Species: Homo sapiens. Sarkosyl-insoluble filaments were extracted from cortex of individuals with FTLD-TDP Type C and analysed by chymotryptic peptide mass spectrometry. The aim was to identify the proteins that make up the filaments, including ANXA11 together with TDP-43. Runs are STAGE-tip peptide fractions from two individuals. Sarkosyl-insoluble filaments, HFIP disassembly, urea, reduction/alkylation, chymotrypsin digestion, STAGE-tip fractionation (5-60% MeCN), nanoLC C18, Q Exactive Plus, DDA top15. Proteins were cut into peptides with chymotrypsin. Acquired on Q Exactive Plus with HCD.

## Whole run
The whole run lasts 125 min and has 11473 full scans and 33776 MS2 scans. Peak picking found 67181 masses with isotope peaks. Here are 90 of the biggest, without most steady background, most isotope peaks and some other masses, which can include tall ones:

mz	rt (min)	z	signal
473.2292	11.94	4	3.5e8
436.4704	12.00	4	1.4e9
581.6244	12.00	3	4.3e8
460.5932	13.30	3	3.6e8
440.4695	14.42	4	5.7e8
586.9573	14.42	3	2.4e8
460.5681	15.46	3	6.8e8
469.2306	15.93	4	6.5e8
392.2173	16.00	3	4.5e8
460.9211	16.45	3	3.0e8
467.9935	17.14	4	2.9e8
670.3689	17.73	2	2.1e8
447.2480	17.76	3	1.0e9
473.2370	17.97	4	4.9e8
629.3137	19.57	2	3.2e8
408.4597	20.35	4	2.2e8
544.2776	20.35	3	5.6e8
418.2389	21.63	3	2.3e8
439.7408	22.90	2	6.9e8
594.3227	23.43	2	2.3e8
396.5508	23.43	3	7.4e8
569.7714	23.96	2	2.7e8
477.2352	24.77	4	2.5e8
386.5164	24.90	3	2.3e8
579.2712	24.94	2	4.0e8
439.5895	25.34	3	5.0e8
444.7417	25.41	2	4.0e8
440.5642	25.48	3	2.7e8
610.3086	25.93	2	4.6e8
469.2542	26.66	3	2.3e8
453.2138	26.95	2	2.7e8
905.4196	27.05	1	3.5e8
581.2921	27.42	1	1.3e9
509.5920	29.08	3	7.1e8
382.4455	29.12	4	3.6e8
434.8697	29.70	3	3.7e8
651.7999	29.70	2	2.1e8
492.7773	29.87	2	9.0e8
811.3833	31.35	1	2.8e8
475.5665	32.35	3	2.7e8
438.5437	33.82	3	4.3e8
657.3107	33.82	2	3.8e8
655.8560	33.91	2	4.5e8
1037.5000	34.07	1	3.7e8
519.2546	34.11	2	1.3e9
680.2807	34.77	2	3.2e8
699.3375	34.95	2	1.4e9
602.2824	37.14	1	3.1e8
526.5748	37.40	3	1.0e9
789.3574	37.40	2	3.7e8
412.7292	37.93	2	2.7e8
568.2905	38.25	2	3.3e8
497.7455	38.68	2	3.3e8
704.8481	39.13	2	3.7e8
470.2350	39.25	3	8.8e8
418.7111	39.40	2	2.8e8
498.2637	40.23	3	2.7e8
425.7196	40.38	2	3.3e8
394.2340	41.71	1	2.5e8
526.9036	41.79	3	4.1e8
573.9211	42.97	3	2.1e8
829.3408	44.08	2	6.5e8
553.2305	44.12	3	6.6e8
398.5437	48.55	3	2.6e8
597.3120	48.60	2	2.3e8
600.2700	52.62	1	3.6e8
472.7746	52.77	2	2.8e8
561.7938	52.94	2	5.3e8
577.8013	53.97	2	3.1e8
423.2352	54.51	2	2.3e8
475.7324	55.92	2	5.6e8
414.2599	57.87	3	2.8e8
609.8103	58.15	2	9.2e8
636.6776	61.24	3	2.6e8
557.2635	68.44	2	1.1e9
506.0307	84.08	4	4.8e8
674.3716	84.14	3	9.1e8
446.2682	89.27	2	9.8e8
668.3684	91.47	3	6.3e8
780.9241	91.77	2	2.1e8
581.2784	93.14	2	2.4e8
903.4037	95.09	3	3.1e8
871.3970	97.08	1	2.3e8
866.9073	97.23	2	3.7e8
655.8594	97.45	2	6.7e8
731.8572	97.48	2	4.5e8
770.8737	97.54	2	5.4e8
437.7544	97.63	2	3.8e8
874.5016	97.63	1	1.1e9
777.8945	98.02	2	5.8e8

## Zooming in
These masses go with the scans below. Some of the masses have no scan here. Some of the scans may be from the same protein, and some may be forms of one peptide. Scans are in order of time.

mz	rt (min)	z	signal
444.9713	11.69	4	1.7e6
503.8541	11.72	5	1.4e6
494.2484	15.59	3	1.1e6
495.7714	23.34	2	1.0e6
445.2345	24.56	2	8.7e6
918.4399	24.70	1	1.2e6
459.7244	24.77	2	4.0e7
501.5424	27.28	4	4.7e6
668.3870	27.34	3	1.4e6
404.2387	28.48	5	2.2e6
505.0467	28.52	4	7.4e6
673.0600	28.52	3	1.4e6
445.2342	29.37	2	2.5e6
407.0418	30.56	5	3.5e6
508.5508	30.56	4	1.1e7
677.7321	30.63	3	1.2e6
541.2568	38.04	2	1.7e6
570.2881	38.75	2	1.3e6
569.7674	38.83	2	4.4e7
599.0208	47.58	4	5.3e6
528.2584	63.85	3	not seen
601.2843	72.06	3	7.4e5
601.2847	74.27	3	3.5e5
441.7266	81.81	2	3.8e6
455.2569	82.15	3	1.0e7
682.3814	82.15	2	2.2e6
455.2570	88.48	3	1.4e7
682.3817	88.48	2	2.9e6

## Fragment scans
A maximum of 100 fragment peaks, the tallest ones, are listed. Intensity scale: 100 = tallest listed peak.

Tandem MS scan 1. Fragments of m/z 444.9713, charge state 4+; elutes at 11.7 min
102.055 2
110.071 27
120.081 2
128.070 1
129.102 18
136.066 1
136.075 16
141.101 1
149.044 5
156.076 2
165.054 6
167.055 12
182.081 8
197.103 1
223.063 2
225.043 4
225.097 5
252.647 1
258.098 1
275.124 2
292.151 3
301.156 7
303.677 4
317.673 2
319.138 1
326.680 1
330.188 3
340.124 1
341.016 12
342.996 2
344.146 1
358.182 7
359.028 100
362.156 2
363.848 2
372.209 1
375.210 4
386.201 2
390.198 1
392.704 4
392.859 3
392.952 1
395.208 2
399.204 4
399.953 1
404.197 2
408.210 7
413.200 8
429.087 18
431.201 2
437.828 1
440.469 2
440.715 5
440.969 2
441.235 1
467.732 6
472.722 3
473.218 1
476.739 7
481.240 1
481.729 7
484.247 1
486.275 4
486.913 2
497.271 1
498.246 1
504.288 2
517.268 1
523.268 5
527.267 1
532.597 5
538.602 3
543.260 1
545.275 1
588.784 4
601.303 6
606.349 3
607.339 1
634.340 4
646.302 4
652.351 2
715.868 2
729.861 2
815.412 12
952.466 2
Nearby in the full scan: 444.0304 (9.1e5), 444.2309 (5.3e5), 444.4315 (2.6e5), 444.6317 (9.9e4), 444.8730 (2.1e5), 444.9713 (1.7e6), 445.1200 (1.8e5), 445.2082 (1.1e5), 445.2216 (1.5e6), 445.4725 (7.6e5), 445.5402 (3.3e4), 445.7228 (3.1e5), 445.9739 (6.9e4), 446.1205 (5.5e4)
Peak annotations:
y1+ +Y: 182.081
y2+ +H: 319.138
y7+: 815.412
y7++: 408.210
y8+ +H: 952.466
y8++: 476.739
y9+++ +H: 363.848
y10++ +S: 588.784
y10+++: 392.859
y11++ +D: 646.302
y11+++: 431.201
b4+: 358.182
b5+ +K: 486.275
b6+ +D: 601.303
b8++ +SH: 413.200
b9++ +H: 481.729
b14++: 729.861
b14+++: 486.913
b15+++ +H: 532.597
y7-H2O++: 399.204
y8-H2O++: 467.732
b2-NH3+: 197.103
b6-H2O++: 292.151
b8-H2O++: 404.197
b9-H2O++: 472.722
a4+: 330.188
precursor-H2O++++: 440.469
precursor-NH3++++: 440.715
int DSH: 340.124
int SHH-H2O: 344.146
int SHH: 362.156
int PARTAH: 634.340
imm. H: 110.071
imm. Y: 136.075
precursor-NH3++++ M+1: 440.969
Peptide: RGSGKDSHHPARTAHY, 0.99

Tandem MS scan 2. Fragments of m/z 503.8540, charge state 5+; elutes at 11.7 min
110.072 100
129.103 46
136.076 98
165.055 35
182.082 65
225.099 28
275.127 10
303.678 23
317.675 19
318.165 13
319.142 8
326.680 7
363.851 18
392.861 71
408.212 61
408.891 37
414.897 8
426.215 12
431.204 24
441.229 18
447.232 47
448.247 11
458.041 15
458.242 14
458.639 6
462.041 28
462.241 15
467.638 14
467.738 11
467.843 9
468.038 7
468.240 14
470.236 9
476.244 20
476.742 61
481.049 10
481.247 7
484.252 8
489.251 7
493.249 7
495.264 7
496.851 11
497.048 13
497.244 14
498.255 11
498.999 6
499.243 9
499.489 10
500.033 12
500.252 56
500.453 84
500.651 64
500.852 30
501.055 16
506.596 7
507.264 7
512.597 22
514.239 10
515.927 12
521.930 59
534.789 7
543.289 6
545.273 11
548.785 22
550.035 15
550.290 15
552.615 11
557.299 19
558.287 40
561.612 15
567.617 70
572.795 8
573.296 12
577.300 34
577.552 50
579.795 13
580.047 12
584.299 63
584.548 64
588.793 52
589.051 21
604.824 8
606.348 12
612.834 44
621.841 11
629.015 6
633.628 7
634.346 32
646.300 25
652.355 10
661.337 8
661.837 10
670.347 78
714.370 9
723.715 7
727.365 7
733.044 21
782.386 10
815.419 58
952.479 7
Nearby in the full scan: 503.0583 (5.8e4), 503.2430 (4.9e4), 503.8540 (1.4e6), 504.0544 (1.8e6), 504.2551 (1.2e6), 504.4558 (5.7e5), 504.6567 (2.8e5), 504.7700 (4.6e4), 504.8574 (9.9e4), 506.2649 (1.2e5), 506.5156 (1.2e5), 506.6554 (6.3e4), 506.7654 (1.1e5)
Against scan 1, this peptide measures about 738.38 Da heavier. The peaks in common include that scan's y7++, y8+, y8++, y9+++, y10++, y10+++, y11++ and y11+++. Moved by the same mass, divided by the ion's charge: scan 1's b8++ to 782.386 (b16++ here), b14+++ to 733.044 (b22+++ here).
Peak annotations:
y1+ +Y: 182.082
y2+ +H: 319.142
y7+: 815.419
y7++: 408.212
y8+ +H: 952.479
y8++: 476.742
y8+++: 318.165
y9++ +H: 545.273
y9+++: 363.851
y10++ +S: 588.793
y10+++: 392.861
y11++ +D: 646.300
y11+++: 431.204
y21^5: 458.041
y22^5 +D: 481.049
b6+: 514.239
b9++ +PKR: 448.247
b12++ +GSG: 548.785
b13++ +K: 612.834
b13+++: 408.891
b14++ +D: 670.347
b14+++: 447.232
b15+++ +S: 476.244
b16++ +H: 782.386
b16+++: 521.930
b17+++ +H: 567.617
b22+++: 733.044
y8-H2O++: 467.738
b14-H2O++: 661.337
b14-NH3++: 661.837
precursor-H2O^5: 500.252
precursor-NH3^5: 500.453
int SH: 225.099
int HH: 275.127
int PARTAH: 634.346
imm. H: 110.072
imm. Y: 136.076
y21^5 M+1: 458.242
y22^5 M+1: 481.247
precursor-NH3^5 M+1: 500.651
precursor-NH3^5 M+2: 500.852
precursor-NH3^5 M+3: 501.055
Peptide: GGDRGAPKRGSGKDSHHPARTAHY, 0.90

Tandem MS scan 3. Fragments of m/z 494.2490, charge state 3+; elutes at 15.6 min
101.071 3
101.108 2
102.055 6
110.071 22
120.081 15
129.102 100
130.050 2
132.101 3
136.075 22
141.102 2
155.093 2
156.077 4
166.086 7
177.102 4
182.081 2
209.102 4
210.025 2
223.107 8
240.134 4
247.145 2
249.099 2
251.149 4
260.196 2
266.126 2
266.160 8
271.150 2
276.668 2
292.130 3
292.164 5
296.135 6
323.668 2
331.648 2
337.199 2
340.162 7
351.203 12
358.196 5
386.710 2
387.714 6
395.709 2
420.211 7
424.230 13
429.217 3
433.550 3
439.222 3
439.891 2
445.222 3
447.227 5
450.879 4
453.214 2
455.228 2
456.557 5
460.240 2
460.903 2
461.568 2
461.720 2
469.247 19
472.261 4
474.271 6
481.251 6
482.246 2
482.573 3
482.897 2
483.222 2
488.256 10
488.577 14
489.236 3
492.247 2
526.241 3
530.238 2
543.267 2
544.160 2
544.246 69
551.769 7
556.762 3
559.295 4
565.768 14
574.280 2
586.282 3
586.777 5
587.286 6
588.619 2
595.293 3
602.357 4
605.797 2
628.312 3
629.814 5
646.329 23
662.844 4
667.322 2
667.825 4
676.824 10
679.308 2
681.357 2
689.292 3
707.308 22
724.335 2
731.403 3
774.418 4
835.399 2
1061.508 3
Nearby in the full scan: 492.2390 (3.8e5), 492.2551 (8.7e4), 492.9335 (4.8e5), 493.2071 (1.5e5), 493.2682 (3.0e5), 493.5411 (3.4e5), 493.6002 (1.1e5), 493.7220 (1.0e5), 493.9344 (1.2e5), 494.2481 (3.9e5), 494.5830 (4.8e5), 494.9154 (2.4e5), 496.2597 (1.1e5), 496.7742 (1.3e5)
Peak annotations:
y1+ +F: 166.086
y2+ +G: 223.107
y3+ +K: 351.203
y4+ +H: 488.256
y5+ +A: 559.295
y6+ +S: 646.329
y6++: 323.668
y7+ +K: 774.418
y7++: 387.714
y8++ +Y: 469.247
y11++ +ASD: 605.797
b3+ +GGR: 271.150
b5+ +AS: 429.217
b6+ +D: 544.246
b7+ +Y: 707.308
b8+ +K: 835.399
b9++ +S: 461.720
b11++ +AH: 565.768
b12++ +K: 629.814
y6-H2O+: 628.312
y8-H2O++: 460.240
b6-H2O+: 526.241
b7-H2O+: 689.292
b11-H2O++: 556.762
precursor-NH3+++: 488.577
int AH: 209.102
int HK: 266.160
int YK: 292.164
int SAH: 296.135
int AHK: 337.199
int KSAH: 424.230
imm. K: 101.108
imm. H: 110.071
imm. F: 120.081
imm. Y: 136.075
Peptide: GGRASDYKSAHKGF, 0.99

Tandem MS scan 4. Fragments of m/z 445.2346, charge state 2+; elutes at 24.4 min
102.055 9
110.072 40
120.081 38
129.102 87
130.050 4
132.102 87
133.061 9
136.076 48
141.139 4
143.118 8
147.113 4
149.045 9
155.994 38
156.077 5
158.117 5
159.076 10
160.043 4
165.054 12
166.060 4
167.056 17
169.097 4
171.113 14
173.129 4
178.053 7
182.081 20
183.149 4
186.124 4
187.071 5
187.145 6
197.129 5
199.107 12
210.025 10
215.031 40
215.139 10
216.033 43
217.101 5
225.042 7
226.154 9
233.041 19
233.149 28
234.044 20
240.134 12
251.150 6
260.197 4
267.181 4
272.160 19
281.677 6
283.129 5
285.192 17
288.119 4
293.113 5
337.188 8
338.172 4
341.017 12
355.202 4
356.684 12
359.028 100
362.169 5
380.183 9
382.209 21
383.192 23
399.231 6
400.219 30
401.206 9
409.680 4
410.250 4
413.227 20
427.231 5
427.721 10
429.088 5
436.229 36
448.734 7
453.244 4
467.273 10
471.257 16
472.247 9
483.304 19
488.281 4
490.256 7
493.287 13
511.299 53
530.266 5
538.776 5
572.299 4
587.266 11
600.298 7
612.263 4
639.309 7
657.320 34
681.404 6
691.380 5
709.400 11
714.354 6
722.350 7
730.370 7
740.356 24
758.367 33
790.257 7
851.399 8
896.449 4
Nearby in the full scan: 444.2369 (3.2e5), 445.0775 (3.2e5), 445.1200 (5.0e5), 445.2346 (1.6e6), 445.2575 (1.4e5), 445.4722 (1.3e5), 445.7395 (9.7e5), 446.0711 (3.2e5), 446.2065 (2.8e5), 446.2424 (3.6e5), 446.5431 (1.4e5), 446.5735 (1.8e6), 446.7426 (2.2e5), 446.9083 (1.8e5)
Peak annotations:
y1+ +L: 132.102
y2+ +T: 233.149
y5+ +AQ[Deamidated]G: 490.256
b2+ +KG: 186.124
b3+ +V: 285.192
b4+ +D: 400.219
b5+ +A: 471.257
b6+ +Q[Deamidated]: 600.298
b7+ +G: 657.320
b8+ +T: 758.367
y2-H2O+: 215.139
y3-H2O+: 272.160
y4-H2O+: 401.206
y6-H2O+: 587.266
b2-NH3+: 169.097
b3-H2O+: 267.181
b4-H2O+: 382.209
b4-NH3+: 383.192
b5-H2O+: 453.244
b7-H2O+: 639.309
b8-H2O+: 740.356
a8+: 730.370
precursor-H2O++: 436.229
int Q[Deamidated]GT: 288.119
Peptide: KGVDAQ[Deamidated]GTL, 0.99

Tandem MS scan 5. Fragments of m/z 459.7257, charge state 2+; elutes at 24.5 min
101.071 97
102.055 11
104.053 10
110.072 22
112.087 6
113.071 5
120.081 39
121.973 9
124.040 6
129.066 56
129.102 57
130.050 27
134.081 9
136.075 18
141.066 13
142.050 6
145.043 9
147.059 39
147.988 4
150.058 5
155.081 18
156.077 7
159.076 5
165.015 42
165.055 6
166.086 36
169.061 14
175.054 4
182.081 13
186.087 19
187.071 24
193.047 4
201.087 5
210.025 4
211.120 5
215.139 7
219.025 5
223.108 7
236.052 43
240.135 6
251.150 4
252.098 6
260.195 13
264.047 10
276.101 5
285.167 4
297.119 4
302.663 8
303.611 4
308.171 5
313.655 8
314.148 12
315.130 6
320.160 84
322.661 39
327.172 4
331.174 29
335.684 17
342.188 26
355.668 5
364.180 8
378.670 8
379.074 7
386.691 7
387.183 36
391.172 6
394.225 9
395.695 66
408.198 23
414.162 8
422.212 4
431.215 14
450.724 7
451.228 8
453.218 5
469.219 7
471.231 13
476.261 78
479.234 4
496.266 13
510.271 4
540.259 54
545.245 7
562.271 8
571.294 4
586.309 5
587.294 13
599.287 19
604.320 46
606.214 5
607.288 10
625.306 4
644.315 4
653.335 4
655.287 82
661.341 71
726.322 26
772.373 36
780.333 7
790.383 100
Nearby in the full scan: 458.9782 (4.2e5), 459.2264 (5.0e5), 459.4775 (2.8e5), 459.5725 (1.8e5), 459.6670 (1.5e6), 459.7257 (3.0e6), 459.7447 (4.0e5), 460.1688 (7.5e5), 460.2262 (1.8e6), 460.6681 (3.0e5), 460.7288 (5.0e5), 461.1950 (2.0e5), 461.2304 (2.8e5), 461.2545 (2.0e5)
Peak annotations:
y1+ +F: 166.086
y2+ +G: 223.108
y3+ +P: 320.160
y4+ +R: 476.261
y5+ +Q: 604.320
y5++: 302.663
y6+ +G: 661.341
y6++: 331.174
y7+ +E: 790.383
y7++: 395.695
y8++ +A: 431.215
b2+ +GA: 129.066
b4+ +EG: 315.130
b6+ +QR: 599.287
y5-NH3+: 587.294
y6-NH3+: 644.315
y6-NH3++: 322.661
y7-H2O+: 772.373
y7-H2O++: 386.691
y7-NH3++: 387.183
y8-H2O++: 422.212
b4-H2O+: 297.119
a2+: 101.071
a6+: 571.294
precursor-H2O++: 450.724
int PG: 155.081
int EG-CO: 159.076
int EG-H2O: 169.061
int GQ: 186.087
int EG: 187.071
int AE: 201.087
int QR: 285.167
int GQR: 342.188
int EGQR: 471.231
imm. E: 102.055
imm. R-NH3: 112.087
imm. F: 120.081
Peptide: GAEGQRPGF, 0.99

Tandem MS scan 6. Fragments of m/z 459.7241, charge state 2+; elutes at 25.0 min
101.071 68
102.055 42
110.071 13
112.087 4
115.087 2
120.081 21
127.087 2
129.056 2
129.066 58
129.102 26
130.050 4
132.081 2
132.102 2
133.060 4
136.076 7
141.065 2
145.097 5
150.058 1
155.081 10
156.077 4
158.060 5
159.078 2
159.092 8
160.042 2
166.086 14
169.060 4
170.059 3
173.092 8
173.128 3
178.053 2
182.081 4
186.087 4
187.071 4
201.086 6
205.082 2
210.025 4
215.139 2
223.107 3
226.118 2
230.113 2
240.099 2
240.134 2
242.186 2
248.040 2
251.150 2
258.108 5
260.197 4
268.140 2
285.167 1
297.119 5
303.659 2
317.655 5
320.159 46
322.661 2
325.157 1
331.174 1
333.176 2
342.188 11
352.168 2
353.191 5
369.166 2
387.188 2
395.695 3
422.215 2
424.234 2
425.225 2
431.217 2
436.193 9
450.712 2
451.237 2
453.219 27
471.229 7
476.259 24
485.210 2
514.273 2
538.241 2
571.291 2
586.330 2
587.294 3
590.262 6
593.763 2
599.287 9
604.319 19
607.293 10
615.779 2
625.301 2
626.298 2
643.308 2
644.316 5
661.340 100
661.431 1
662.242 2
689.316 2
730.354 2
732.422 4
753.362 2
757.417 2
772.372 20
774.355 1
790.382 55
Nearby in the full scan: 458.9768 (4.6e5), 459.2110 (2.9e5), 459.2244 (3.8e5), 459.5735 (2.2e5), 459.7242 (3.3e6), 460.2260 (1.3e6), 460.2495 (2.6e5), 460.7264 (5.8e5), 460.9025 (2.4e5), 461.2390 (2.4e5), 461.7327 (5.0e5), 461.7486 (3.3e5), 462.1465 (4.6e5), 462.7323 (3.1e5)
The same precursor as scan 5. Recurring here: scan 5's y3+, y4+, y5+, y6+, y6++, y7+, y7++ and y8++.
Peak annotations:
y1+ +F: 166.086
y2+ +G: 223.107
y3+ +P: 320.159
y4+ +R: 476.259
y5+ +Q: 604.319
y6+ +G: 661.340
y6++: 331.174
y7+ +E: 790.382
y7++: 395.695
y8++ +A: 431.217
b2+ +GA: 129.066
b3+ +E: 258.108
b6+ +GQR: 599.287
b8+ +PG: 753.362
y5-NH3+: 587.294
y6-NH3+: 644.316
y6-NH3++: 322.661
y7-H2O+: 772.372
b3-H2O+: 240.099
b4-H2O+: 297.119
a2+: 101.071
a3+: 230.113
a6+: 571.291
int PG-CO: 127.087
int PG: 155.081
int EG-CO: 159.078
int EG-H2O: 169.060
int AE-CO: 173.092
int GQ: 186.087
int EG: 187.071
int AE: 201.086
int QR: 285.167
int GQR: 342.188
int EGQR: 471.229
imm. E: 102.055
imm. R-NH3: 112.087
imm. F: 120.081
Peptide: GAEGQRPGF, 0.99

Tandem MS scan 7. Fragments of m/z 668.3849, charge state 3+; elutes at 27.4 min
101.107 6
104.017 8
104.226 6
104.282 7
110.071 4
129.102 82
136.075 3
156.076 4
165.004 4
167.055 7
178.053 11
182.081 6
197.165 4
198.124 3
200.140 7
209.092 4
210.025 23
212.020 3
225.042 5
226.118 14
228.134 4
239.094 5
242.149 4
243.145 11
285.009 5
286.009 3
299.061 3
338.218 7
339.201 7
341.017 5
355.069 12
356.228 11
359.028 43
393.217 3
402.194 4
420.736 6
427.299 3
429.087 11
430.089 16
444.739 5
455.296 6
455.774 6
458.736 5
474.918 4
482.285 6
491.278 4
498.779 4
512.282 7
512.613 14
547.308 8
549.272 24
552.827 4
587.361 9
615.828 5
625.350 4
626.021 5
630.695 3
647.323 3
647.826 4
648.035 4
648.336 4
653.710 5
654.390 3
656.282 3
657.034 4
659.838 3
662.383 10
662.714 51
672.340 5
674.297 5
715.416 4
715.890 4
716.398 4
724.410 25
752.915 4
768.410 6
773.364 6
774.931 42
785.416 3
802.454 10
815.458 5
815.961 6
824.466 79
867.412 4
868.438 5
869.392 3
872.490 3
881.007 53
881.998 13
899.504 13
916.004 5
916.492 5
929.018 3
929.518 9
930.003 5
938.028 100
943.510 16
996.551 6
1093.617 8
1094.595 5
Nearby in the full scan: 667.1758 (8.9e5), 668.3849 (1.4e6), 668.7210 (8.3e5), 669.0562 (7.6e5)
Peak annotations:
y6+: 587.361
y7+ +Q: 715.416
y8+ +S: 802.454
y9+ +P: 899.504
y10+ +P: 996.551
y10++: 498.779
y11+ +P: 1093.617
y11++: 547.308
y14++ +PRT: 724.410
y15++ +T: 774.931
y16++ +V: 824.466
y17++ +I: 881.007
y18++ +N: 938.028
b2+ +KN: 243.145
b3+ +I: 356.228
b4+ +V: 455.296
b8++: 455.774
b10++ +PP: 552.827
y8-NH3+: 785.416
y8-NH3++: 393.217
y14-NH3++: 715.890
y16-H2O++: 815.458
y16-NH3++: 815.961
y17-NH3++: 872.490
y18-H2O++: 929.018
y18-NH3++: 929.518
b2-NH3+: 226.118
b3-H2O+: 338.218
b3-NH3+: 339.201
a1+: 101.107
a4+: 427.299
precursor-H2O+++: 662.383
precursor-NH3+++: 662.714
int NI-CO: 200.140
int NI: 228.134
y14-NH3++ M+1: 716.398
Peptide: KNIVTPRTPPPSQGKGRGL, 0.99

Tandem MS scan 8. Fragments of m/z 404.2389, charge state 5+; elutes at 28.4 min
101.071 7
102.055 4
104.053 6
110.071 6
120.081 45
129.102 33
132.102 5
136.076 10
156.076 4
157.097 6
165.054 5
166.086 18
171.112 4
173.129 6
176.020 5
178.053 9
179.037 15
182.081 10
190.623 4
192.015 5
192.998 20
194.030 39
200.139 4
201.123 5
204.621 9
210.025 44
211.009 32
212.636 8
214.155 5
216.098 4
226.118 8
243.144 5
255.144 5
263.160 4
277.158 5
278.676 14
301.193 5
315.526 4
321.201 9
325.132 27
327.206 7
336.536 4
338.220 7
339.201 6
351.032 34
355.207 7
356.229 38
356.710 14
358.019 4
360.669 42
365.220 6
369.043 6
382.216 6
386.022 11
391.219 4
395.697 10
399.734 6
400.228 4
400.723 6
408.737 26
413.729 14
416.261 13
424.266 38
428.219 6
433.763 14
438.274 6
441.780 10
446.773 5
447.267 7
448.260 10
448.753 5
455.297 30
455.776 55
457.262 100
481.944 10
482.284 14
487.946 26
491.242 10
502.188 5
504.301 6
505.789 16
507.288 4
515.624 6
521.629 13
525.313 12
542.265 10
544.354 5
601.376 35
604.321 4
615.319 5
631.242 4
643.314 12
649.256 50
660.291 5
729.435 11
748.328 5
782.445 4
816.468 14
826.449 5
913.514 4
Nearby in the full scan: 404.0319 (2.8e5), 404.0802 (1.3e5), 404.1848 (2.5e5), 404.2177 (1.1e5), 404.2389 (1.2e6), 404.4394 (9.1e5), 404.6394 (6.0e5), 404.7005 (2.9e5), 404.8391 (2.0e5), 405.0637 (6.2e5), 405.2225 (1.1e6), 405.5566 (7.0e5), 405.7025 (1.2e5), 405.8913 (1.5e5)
Compared with scan 7, the neutral mass is about 14.03 Da heavier. Shared peaks include scan 7's b2+, b3+, b4+ and b8++. Moved by the same mass, divided by the ion's charge: scan 7's y6+ to 601.376, y7+ to 729.435, y8+ to 816.468, y9+ to 913.514, y10++ to 505.789.
Peak annotations:
y1+ +L: 132.102
y4+ +GR[Methyl]G: 416.261
y5+ +K: 544.354
y6+ +G: 601.376
y6++: 301.193
y7+ +Q: 729.435
y7++: 365.220
y8+ +S: 816.468
y8++: 408.737
y9+ +P: 913.514
y9++: 457.262
y10++ +P: 505.789
y14+++: 487.946
y15+++ +T: 521.629
b2+ +KN: 243.144
b3+ +I: 356.229
b4+ +V: 455.297
b5++ +T: 278.676
b6++ +P: 327.206
b8++ +RT: 455.776
b9++ +P: 504.301
b9+++: 336.536
y2-H2O+: 171.112
y7-NH3++: 356.710
y8-H2O++: 399.734
y8-NH3++: 400.228
y9-H2O++: 448.260
y9-NH3++: 448.753
b2-NH3+: 226.118
b3-H2O+: 338.220
b3-NH3+: 339.201
b4-NH3+: 438.274
b8-H2O++: 446.773
b8-NH3++: 447.267
int TPR: 355.207
imm. Q: 101.071
Peptide: KNIVTPRTPPPSQGKGR[Methyl]GL, 0.85

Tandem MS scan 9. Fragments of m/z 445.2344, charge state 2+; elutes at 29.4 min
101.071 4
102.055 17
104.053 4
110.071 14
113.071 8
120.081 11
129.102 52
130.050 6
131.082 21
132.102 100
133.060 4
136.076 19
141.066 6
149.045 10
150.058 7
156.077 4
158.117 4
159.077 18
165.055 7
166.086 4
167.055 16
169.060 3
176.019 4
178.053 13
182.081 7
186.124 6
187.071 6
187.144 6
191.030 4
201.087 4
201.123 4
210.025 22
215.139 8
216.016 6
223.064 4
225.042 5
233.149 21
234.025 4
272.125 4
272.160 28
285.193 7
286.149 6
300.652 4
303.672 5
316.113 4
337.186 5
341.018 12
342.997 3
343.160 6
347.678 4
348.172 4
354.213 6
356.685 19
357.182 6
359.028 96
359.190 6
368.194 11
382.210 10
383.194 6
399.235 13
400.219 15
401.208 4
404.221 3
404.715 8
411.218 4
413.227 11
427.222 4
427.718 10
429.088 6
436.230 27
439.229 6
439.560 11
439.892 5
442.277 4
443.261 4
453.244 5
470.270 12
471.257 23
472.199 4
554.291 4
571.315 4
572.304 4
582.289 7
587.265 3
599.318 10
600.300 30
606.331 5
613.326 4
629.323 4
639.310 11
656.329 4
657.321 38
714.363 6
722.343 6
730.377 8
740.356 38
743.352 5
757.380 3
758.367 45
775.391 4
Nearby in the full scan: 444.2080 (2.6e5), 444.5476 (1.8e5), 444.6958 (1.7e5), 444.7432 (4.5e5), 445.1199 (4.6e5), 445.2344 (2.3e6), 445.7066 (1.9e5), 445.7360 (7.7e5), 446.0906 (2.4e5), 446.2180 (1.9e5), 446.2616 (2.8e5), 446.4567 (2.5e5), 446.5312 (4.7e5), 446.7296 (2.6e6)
The same precursor as scan 4, but 5 min later. The peaks in common include scan 4's b3+, b4+, b5+, b6+, b7+, b8+, y1+ and y2+.
Peak annotations:
y1+ +L: 132.102
y2+ +T: 233.149
b2+ +KG: 186.124
b3+ +V: 285.193
b4+ +D: 400.219
b5+ +A: 471.257
b6+ +Q[Deamidated]: 600.300
b6++: 300.652
b7+ +G: 657.321
b8+ +T: 758.367
y2-H2O+: 215.139
y3-H2O+: 272.160
y6-H2O+: 587.265
y8-H2O+: 743.352
b4-H2O+: 382.210
b4-NH3+: 383.194
b5-H2O+: 453.244
b6-H2O+: 582.289
b7-H2O+: 639.310
b8-H2O+: 740.356
a5+: 443.261
a6+: 572.304
a7+: 629.323
a8+: 730.377
precursor-H2O++: 436.230
int GVD: 272.125
int DAQ[Deamidated]: 316.113
int GVDA: 343.160
Peptide: KGVDAQ[Deamidated]GTL, 0.99

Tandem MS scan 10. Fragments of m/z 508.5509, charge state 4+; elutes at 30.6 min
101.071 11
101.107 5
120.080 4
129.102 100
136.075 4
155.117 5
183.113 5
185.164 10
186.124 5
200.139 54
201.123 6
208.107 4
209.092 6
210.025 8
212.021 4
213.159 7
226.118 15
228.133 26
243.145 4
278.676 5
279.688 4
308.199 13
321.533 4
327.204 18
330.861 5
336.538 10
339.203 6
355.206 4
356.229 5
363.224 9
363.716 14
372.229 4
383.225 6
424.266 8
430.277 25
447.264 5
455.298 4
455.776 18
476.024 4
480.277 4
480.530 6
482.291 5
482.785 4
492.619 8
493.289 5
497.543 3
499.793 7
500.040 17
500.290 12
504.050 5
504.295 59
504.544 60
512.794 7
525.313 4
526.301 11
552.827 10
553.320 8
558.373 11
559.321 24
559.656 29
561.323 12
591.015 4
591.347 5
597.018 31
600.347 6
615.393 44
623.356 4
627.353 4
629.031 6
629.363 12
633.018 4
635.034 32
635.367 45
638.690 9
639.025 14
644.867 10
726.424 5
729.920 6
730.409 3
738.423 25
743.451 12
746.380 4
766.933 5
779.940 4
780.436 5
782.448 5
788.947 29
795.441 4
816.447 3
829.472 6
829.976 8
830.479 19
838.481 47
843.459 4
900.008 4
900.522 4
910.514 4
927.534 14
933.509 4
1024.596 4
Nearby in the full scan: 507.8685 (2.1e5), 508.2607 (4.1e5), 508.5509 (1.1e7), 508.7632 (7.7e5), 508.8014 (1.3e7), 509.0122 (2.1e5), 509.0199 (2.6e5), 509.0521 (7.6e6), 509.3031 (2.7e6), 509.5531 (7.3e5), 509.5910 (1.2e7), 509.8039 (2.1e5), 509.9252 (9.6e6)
Compared with scan 7, this peptide measures about 28.04 Da heavier. The peaks in common include scan 7's b2+, b3+, b4+, b8++ and b10++. Moved by the same mass: that scan's y6+ to 615.393, y7+ to 743.451, y8+ to 830.479, y9+ to 927.534, y10+ to 1024.596.
Peak annotations:
y4+: 430.277
y5+ +K: 558.373
y5++: 279.688
y6+ +G: 615.393
y6++: 308.199
y7+ +Q: 743.451
y7++: 372.229
y8+ +S: 830.479
y9+ +P: 927.534
y10+ +P: 1024.596
y10++: 512.794
y11++ +P: 561.323
y14++ +PRT: 738.423
y14+++: 492.619
y15++ +T: 788.947
y15+++: 526.301
y16++ +V: 838.481
y16+++: 559.321
y17+++ +I: 597.018
y18+++ +N: 635.034
b2+ +KN: 243.145
b3+ +I: 356.229
b4+ +V: 455.298
b5++ +T: 278.676
b6++ +P: 327.204
b8++ +RT: 455.776
b9+++ +P: 336.538
b10++ +P: 552.827
b12++ +PS: 644.867
b16++: 829.976
y7-NH3+: 726.424
y7-NH3++: 363.716
y9-NH3+: 910.514
y15-H2O++: 779.940
y15-NH3++: 780.436
y16-H2O++: 829.472
b2-NH3+: 226.118
b3-NH3+: 339.203
b8-NH3++: 447.264
a1+: 101.107
precursor-H2O++++: 504.050
int VT-H2O: 183.113
int IV-CO: 185.164
int GK: 186.124
int NI-CO: 200.139
int VT: 201.123
int IV: 213.159
int NI: 228.133
int TPR: 355.206
imm. Q: 101.071
y16+++ M+1: 559.656
y18+++ M+1: 635.367
Peptide: KNIVTPRTPPPSQGKGR[Dimethyl]GL, 0.85

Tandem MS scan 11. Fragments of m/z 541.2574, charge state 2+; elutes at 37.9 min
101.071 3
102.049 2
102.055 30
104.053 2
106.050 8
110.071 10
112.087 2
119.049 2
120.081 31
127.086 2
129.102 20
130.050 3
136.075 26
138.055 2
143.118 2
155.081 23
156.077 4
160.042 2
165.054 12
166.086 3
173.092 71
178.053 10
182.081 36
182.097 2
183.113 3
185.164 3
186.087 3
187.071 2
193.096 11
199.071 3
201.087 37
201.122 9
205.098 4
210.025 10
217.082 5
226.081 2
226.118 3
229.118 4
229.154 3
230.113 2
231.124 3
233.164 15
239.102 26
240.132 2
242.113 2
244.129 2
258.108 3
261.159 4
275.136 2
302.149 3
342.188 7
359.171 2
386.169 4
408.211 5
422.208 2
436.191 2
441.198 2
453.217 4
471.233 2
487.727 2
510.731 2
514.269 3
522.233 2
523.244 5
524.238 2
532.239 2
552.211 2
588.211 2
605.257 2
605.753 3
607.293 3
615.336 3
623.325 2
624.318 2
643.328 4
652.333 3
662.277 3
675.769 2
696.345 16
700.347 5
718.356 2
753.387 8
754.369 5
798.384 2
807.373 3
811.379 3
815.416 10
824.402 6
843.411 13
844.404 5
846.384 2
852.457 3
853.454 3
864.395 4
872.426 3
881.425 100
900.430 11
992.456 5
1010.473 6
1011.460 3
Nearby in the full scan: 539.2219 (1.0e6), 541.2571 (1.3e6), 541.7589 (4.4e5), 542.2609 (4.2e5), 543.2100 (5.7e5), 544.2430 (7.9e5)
Peak annotations:
y1+ +Y: 182.081
y2+ +G: 239.102
y7+: 824.402
y8+ +G: 881.425
y9+ +E: 1010.473
b2+ +AE: 201.087
b3+ +G: 258.108
b4+ +Q: 386.169
b7+ +RPG: 696.345
b8+ +F: 843.411
b8++: 422.208
b9+ +G: 900.430
y7-NH3+: 807.373
y8-NH3+: 864.395
y9-H2O+: 992.456
a2+: 173.092
a3+: 230.113
a8+: 815.416
int PG-CO: 127.086
int PG: 155.081
int GQ: 186.087
int EG: 187.071
int GF: 205.098
int PGF: 302.149
int GQR: 342.188
int PGFG: 359.171
int EGQR: 471.233
imm. Q: 101.071
imm. E: 102.055
imm. R-NH3: 112.087
imm. F: 120.081
imm. Y: 136.075
Peptide: AEGQRPGFGY, 0.99

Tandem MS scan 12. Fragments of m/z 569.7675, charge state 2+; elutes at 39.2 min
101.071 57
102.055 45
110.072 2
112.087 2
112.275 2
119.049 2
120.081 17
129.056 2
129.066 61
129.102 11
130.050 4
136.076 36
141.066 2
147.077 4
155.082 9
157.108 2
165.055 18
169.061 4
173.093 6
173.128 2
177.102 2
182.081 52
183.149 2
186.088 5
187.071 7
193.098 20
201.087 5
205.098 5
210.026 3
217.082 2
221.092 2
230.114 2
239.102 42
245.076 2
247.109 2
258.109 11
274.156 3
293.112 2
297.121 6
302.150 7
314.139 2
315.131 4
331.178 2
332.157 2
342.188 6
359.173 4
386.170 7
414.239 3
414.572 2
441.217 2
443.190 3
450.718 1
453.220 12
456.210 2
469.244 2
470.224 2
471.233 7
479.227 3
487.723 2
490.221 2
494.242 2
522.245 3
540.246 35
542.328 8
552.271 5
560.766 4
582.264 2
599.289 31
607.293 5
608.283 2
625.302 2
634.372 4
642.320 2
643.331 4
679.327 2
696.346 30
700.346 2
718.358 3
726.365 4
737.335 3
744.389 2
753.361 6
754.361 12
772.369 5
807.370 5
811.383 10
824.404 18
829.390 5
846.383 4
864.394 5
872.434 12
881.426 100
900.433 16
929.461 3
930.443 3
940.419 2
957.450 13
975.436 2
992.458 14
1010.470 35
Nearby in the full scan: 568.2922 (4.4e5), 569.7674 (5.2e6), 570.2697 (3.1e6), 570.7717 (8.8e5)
Compared with scan 11, the neutral mass is about 57.02 Da heavier. Shared peaks include that scan's y1+, y2+, y7+, y8+ and y9+. Shifted by that mass: scan 11's b2+ to 258.109 (b3+ here), b3+ to 315.131 (b4+ here), b4+ to 443.190 (b5+ here), b7+ to 753.361 (b8+ here), b8+ to 900.433 (b9+ here).
Peak annotations:
y1+ +Y: 182.081
y2+ +G: 239.102
y3+ +F: 386.170
y5+ +PG: 540.246
y7+ +QR: 824.404
y8+ +G: 881.426
y8++: 441.217
y9+ +E: 1010.470
b2+ +GA: 129.066
b3+ +E: 258.109
b4+ +G: 315.131
b5+ +Q: 443.190
b6+ +R: 599.289
b7+ +P: 696.346
b8+ +G: 753.361
b9+ +F: 900.433
b9++: 450.718
b10+ +G: 957.450
b10++: 479.227
y2-H2O+: 221.092
y8-NH3+: 864.394
y9-H2O+: 992.458
b4-H2O+: 297.121
b6-NH3+: 582.264
b10-NH3+: 940.419
b10-H2O++: 470.224
a2+: 101.071
a3+: 230.114
a9+: 872.434
a10+: 929.461
precursor-H2O++: 560.766
int PG: 155.082
int EG-H2O: 169.061
int AE-CO: 173.093
int GF-CO: 177.102
int GQ: 186.088
int EG: 187.071
int AE: 201.087
int GF: 205.098
int PGF: 302.150
int GQR: 342.188
int PGFG: 359.173
int EGQR: 471.233
imm. E: 102.055
imm. R-NH3: 112.087
imm. F: 120.081
imm. Y: 136.076
Peptide: GAEGQRPGFGY, 0.99

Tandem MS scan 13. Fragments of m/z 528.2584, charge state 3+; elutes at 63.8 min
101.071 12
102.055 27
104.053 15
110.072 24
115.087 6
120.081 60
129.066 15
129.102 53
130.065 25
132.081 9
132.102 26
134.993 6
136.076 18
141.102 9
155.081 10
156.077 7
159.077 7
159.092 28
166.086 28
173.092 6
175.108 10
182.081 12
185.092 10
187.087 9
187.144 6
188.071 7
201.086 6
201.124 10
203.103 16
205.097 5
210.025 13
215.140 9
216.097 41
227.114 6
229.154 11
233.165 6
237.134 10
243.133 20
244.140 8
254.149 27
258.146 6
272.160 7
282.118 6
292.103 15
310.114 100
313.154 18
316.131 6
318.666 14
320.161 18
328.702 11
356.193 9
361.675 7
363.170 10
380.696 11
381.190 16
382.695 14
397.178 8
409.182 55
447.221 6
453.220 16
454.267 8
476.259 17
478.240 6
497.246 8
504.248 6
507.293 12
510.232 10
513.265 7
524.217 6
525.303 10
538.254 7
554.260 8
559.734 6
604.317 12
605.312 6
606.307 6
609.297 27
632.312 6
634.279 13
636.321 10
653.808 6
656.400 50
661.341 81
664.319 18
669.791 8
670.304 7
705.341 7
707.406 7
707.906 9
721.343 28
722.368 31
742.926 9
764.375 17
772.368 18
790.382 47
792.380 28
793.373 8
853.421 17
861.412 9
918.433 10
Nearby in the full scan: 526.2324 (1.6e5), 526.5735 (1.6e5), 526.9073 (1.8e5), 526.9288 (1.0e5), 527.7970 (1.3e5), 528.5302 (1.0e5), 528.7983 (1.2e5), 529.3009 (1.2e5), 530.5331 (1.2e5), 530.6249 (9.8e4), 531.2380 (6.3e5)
Peak annotations:
y1+ +F: 166.086
y3+ +PG: 320.161
y4+ +R: 476.259
y5+ +Q: 604.317
y6+ +G: 661.341
y7+ +E: 790.382
y8+ +A: 861.412
y9+ +G: 918.433
b2+ +SR: 244.140
b4+ +FS: 478.240
b5+ +W: 664.319
b6+ +G: 721.343
b7+ +A: 792.380
y2-H2O+: 205.097
y7-H2O+: 772.368
b2-NH3+: 227.114
a5+: 636.321
imm. Q: 101.071
imm. E: 102.055
imm. F: 120.081
imm. W: 159.092
Peptide: SRFSWGAEGQRPGF as its M+1 isotope, 0.99

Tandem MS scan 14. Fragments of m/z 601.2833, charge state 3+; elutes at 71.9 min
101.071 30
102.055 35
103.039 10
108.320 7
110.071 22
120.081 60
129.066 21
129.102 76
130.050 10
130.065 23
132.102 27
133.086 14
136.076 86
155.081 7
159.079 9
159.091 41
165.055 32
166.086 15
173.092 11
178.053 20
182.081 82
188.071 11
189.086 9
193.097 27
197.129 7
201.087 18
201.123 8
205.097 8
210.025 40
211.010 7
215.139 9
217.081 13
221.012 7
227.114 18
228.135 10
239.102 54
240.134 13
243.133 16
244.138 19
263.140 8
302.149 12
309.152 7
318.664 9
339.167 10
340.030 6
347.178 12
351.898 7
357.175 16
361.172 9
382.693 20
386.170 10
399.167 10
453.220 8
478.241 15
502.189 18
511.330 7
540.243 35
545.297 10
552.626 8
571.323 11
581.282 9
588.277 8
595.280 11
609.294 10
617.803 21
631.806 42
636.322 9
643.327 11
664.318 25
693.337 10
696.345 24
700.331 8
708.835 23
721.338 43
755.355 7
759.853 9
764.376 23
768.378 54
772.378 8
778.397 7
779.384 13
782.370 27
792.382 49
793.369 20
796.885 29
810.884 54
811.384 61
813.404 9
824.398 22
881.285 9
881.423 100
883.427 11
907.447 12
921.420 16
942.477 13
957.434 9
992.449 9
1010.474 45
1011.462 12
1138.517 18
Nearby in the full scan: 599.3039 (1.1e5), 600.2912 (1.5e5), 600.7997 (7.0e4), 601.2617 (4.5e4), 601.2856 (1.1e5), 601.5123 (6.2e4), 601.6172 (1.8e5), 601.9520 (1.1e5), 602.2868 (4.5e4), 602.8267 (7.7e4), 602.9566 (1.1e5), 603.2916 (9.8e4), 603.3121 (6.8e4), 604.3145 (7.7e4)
Relative to scan 12, this peptide measures about 663.31 Da heavier. Shared peaks include scan 12's y1+, y2+, y3+, y5+, y7+, y8+ and y9+. Moved by the same mass, divided by the ion's charge: scan 12's b2+ to 792.382 (b7+ here), b3+ to 921.420 (b8+ here), b9++ to 782.370 (b14++ here), b10++ to 810.884 (b15++ here).
Peak annotations:
y1+ +Y: 182.081
y2+ +G: 239.102
y3+ +F: 386.170
y5+ +PG: 540.243
y6+ +R: 696.345
y7+ +Q: 824.398
y8+ +G: 881.423
y9+ +E: 1010.474
y11+ +GA: 1138.517
b2+ +SR: 244.138
b4+ +FS: 478.241
b5+ +W: 664.318
b6+ +G: 721.338
b6++: 361.172
b7+ +A: 792.382
b8+ +E: 921.420
b11++ +GQR: 631.806
b13++ +PG: 708.835
b14++ +F: 782.370
b15++ +G: 810.884
y9-H2O+: 992.449
b2-NH3+: 227.114
b13-NH3++: 700.331
a5+: 636.322
a7+: 764.376
precursor-H2O+++: 595.280
int GA: 129.066
int PG: 155.081
int AE-CO: 173.092
int AE: 201.087
int GF: 205.097
int PGF: 302.149
imm. Q: 101.071
imm. E: 102.055
imm. F: 120.081
imm. Y: 136.076
imm. W: 159.091
b15++ M+1: 811.384
Peptide: SRFSWGAEGQRPGFGY, 0.99

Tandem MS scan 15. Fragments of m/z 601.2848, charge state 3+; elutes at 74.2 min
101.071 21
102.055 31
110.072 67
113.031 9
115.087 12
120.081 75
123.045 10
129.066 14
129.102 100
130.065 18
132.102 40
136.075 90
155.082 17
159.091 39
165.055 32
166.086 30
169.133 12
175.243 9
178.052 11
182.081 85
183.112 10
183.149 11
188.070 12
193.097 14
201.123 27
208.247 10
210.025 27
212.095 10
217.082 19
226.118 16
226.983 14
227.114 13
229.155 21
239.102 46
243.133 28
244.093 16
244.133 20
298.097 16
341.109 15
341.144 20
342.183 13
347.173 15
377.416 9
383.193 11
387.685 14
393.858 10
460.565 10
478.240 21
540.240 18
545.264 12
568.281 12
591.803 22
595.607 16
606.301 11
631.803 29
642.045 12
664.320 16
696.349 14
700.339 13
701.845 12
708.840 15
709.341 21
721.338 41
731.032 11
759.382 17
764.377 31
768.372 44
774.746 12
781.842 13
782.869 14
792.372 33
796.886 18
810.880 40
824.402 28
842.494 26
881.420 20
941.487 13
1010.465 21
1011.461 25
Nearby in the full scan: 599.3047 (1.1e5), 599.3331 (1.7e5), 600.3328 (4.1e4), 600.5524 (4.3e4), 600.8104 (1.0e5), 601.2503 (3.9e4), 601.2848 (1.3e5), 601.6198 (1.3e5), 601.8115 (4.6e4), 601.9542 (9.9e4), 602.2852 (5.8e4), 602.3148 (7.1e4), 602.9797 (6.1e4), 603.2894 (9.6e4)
Same precursor as scan 14, but 2 min later. The peaks in common include that scan's b15++, y1+, y2+, y5+, y6+, y7+, y8+ and y9+.
Peak annotations:
y1+ +Y: 182.081
y2+ +G: 239.102
y5+ +PGF: 540.240
y6+ +R: 696.349
y7+ +Q: 824.402
y8+ +G: 881.420
y9+ +E: 1010.465
b4+: 478.240
b5+ +W: 664.320
b6+ +G: 721.338
b7+ +A: 792.372
b11++: 631.803
b13++ +PG: 708.840
b15++ +FG: 810.880
b2-NH3+: 227.114
b7-H2O++: 387.685
a7+: 764.377
precursor-NH3+++: 595.607
imm. Q: 101.071
imm. E: 102.055
imm. F: 120.081
imm. Y: 136.075
imm. W: 159.091
b13++ M+1: 709.341
y9+ M+1: 1011.461
Peptide: SRFSWGAEGQRPGFGY, 0.99

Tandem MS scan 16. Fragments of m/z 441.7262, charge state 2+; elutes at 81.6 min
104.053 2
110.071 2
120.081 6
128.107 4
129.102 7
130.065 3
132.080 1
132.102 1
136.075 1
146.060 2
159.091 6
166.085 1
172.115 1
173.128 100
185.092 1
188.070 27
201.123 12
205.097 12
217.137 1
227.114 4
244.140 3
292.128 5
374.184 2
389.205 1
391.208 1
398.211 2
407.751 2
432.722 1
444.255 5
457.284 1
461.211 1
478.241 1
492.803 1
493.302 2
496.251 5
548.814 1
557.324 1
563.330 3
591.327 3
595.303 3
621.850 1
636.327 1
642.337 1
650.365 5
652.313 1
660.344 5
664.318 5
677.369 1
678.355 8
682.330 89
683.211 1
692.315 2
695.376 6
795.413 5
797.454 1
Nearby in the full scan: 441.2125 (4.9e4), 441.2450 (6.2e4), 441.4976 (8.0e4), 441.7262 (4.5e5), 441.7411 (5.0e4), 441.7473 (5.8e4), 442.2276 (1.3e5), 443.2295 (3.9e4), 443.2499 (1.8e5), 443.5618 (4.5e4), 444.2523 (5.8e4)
Peak annotations:
y1+ +W: 205.097
y2+ +S: 292.128
y4+ +RF: 595.303
y5+ +S: 682.330
y6+ +L: 795.413
y6++: 398.211
b2+ +SL: 201.123
b4+ +SR: 444.255
b5+ +F: 591.327
b6+ +S: 678.355
y5-H2O+: 664.318
y6-H2O++: 389.205
b6-H2O+: 660.344
a2+: 173.128
a5+: 563.330
a6+: 650.365
precursor-H2O++: 432.722
int SR: 244.140
int SRF: 391.208
int SRFS: 478.241
imm. F: 120.081
imm. W: 159.091
Peptide: SLSRFSW, 0.99

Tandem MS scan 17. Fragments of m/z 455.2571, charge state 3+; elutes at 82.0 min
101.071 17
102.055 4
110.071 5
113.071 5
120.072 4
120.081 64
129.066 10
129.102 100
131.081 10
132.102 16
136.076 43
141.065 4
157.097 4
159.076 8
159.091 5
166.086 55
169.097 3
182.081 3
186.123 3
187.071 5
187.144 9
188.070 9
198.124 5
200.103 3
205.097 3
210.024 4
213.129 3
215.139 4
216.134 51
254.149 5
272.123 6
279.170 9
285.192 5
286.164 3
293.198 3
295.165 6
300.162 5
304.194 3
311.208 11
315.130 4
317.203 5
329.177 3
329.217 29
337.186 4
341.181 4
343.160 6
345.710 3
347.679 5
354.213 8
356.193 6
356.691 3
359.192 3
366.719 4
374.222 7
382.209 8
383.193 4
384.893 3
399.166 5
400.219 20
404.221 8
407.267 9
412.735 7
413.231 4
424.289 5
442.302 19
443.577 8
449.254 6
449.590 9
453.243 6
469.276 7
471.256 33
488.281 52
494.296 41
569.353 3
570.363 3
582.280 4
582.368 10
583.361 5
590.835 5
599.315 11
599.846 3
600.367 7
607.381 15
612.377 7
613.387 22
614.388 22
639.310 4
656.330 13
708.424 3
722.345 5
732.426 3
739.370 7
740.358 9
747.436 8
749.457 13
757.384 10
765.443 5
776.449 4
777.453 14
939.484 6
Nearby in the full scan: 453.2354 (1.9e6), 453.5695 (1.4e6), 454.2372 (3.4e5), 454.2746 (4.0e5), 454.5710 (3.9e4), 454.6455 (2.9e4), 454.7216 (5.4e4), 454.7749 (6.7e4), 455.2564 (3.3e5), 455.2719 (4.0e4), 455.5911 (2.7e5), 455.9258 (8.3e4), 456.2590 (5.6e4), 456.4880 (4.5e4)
Compared with scan 4, this peptide measures about 474.29 Da heavier. Recurring here: scan 4's b2+, b3+, b4+ and b5+.
Peak annotations:
y1+ +F: 166.086
y2+ +I: 279.170
y3+ +K: 407.267
y4+ +S: 494.296
y5+ +L: 607.381
y5++: 304.194
y6+ +T: 708.424
y7+ +G: 765.443
b2+ +KG: 186.123
b3+ +V: 285.192
b4+ +D: 400.219
b5+ +A: 471.256
b6+ +Q: 599.315
b6++: 300.162
b7+ +G: 656.330
b8+ +T: 757.384
b12++: 599.846
y6-H2O++: 345.710
y7-H2O+: 747.436
y7-H2O++: 374.222
b2-NH3+: 169.097
b4-H2O+: 382.209
b4-NH3+: 383.193
b5-H2O+: 453.243
b7-NH3+: 639.310
b8-H2O+: 739.370
b8-NH3+: 740.358
b10-H2O+: 939.484
b12-H2O++: 590.835
precursor-H2O+++: 449.254
int GVD: 272.123
int LSK-H2O: 311.208
int DAQ: 315.130
int LSK: 329.217
int GVDA: 343.160
int GTLS: 359.192
int LSKI: 442.302
imm. Q: 101.071
imm. F: 120.081
precursor-H2O+++ M+1: 449.590
Peptide: KGVDAQGTLSKIF, 0.99

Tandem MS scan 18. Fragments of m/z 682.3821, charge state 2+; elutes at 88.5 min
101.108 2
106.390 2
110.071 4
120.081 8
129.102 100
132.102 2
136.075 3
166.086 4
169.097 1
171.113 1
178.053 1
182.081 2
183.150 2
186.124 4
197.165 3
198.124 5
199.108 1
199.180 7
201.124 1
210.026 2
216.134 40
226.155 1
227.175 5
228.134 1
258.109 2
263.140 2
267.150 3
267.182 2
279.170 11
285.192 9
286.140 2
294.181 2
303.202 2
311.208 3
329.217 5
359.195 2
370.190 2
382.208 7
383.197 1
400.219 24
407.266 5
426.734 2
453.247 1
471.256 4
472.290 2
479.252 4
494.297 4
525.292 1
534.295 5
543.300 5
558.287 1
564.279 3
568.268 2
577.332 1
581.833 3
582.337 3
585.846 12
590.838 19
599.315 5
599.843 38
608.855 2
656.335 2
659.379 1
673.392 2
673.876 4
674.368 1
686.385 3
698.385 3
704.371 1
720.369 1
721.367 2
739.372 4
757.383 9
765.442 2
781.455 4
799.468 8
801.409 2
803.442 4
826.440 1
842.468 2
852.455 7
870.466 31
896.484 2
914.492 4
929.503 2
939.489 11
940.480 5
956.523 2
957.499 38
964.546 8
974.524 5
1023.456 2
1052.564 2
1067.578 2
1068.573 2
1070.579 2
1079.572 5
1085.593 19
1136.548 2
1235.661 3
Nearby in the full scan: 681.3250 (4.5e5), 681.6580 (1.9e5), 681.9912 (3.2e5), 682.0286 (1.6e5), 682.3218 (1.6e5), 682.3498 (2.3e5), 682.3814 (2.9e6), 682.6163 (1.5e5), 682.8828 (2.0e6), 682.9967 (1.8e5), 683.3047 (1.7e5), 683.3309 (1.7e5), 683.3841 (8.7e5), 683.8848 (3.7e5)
The same neutral mass as scan 17, in a different charge state, but 6 min later. Recurring here: scan 17's b7+, b8+, b12++, y1+, y2+, y3+, y4+ and y7+.
Peak annotations:
y1+ +F: 166.086
y2+ +I: 279.170
y3+ +K: 407.266
y4+ +S: 494.297
y7+ +GTL: 765.442
y9+ +AQ: 964.546
y10+ +D: 1079.572
y12+ +GV: 1235.661
b2+ +KG: 186.124
b3+ +V: 285.192
b4+ +D: 400.219
b5+ +A: 471.256
b6+ +Q: 599.315
b7+ +G: 656.335
b8+ +T: 757.383
b9+ +L: 870.466
b10+ +S: 957.499
b10++: 479.252
b11+ +K: 1085.593
b11++: 543.300
b12++ +I: 599.843
b2-NH3+: 169.097
b3-H2O+: 267.182
b4-H2O+: 382.208
b5-H2O+: 453.247
b8-H2O+: 739.372
b8-H2O++: 370.190
b9-H2O+: 852.455
b9-H2O++: 426.734
b10-H2O+: 939.489
b10-NH3+: 940.480
b11-H2O+: 1067.578
b11-NH3+: 1068.573
b11-H2O++: 534.295
b12-H2O++: 590.838
a1+: 101.108
a9+: 842.468
a10+: 929.503
int SK-H2O: 198.124
int LS: 201.124
int SK: 216.134
int VDA: 286.140
int LSK-H2O: 311.208
int LSK: 329.217
int GTLS: 359.195
imm. F: 120.081
Peptide: KGVDAQGTLSKIF, 0.99

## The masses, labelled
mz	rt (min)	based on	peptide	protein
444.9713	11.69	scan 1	RGSGKDSHHPARTAHY	MBP
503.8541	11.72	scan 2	GGDRGAPKRGSGKDSHHPARTAHY	MBP
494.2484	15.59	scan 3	GGRASDYKSAHKGF	MBP
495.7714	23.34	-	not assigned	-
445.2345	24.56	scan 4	KGVDAQ[Deamidated]GTL	MBP
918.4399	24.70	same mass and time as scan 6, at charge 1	GAEGQRPGF	MBP
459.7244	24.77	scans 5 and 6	GAEGQRPGF	MBP
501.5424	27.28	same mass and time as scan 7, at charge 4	KNIVTPRTPPPSQGKGRGL	MBP
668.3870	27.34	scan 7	KNIVTPRTPPPSQGKGRGL	MBP
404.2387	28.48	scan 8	KNIVTPRTPPPSQGKGR[Methyl]GL	MBP
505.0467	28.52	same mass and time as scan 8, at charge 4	KNIVTPRTPPPSQGKGR[Methyl]GL	MBP
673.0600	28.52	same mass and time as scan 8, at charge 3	KNIVTPRTPPPSQGKGR[Methyl]GL	MBP
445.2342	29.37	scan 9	KGVDAQ[Deamidated]GTL	MBP
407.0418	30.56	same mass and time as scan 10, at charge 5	KNIVTPRTPPPSQGKGR[Dimethyl]GL	MBP
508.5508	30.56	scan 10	KNIVTPRTPPPSQGKGR[Dimethyl]GL	MBP
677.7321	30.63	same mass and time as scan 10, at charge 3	KNIVTPRTPPPSQGKGR[Dimethyl]GL	MBP
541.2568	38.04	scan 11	AEGQRPGFGY	MBP
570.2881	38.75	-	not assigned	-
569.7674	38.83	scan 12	GAEGQRPGFGY	MBP
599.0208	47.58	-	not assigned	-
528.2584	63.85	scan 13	SRFSWGAEGQRPGF as its M+1 isotope	MBP
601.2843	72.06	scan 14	SRFSWGAEGQRPGFGY	MBP
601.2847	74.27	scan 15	SRFSWGAEGQRPGFGY	MBP
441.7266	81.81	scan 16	SLSRFSW	MBP
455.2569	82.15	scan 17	KGVDAQGTLSKIF	MBP
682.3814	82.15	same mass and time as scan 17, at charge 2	KGVDAQGTLSKIF	MBP
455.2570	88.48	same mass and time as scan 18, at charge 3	KGVDAQGTLSKIF	MBP
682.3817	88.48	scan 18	KGVDAQGTLSKIF	MBP

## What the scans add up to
- Scans 1, 2, 3, 4, 5, 6, 7, 8, 9, 10, 11, 12, 13, 14, 15, 16, 17 and 18: 12 peptides of Myelin basic protein (MBP, P02686). These scans cover residues 180-203 and 225-288 of its 304 residues.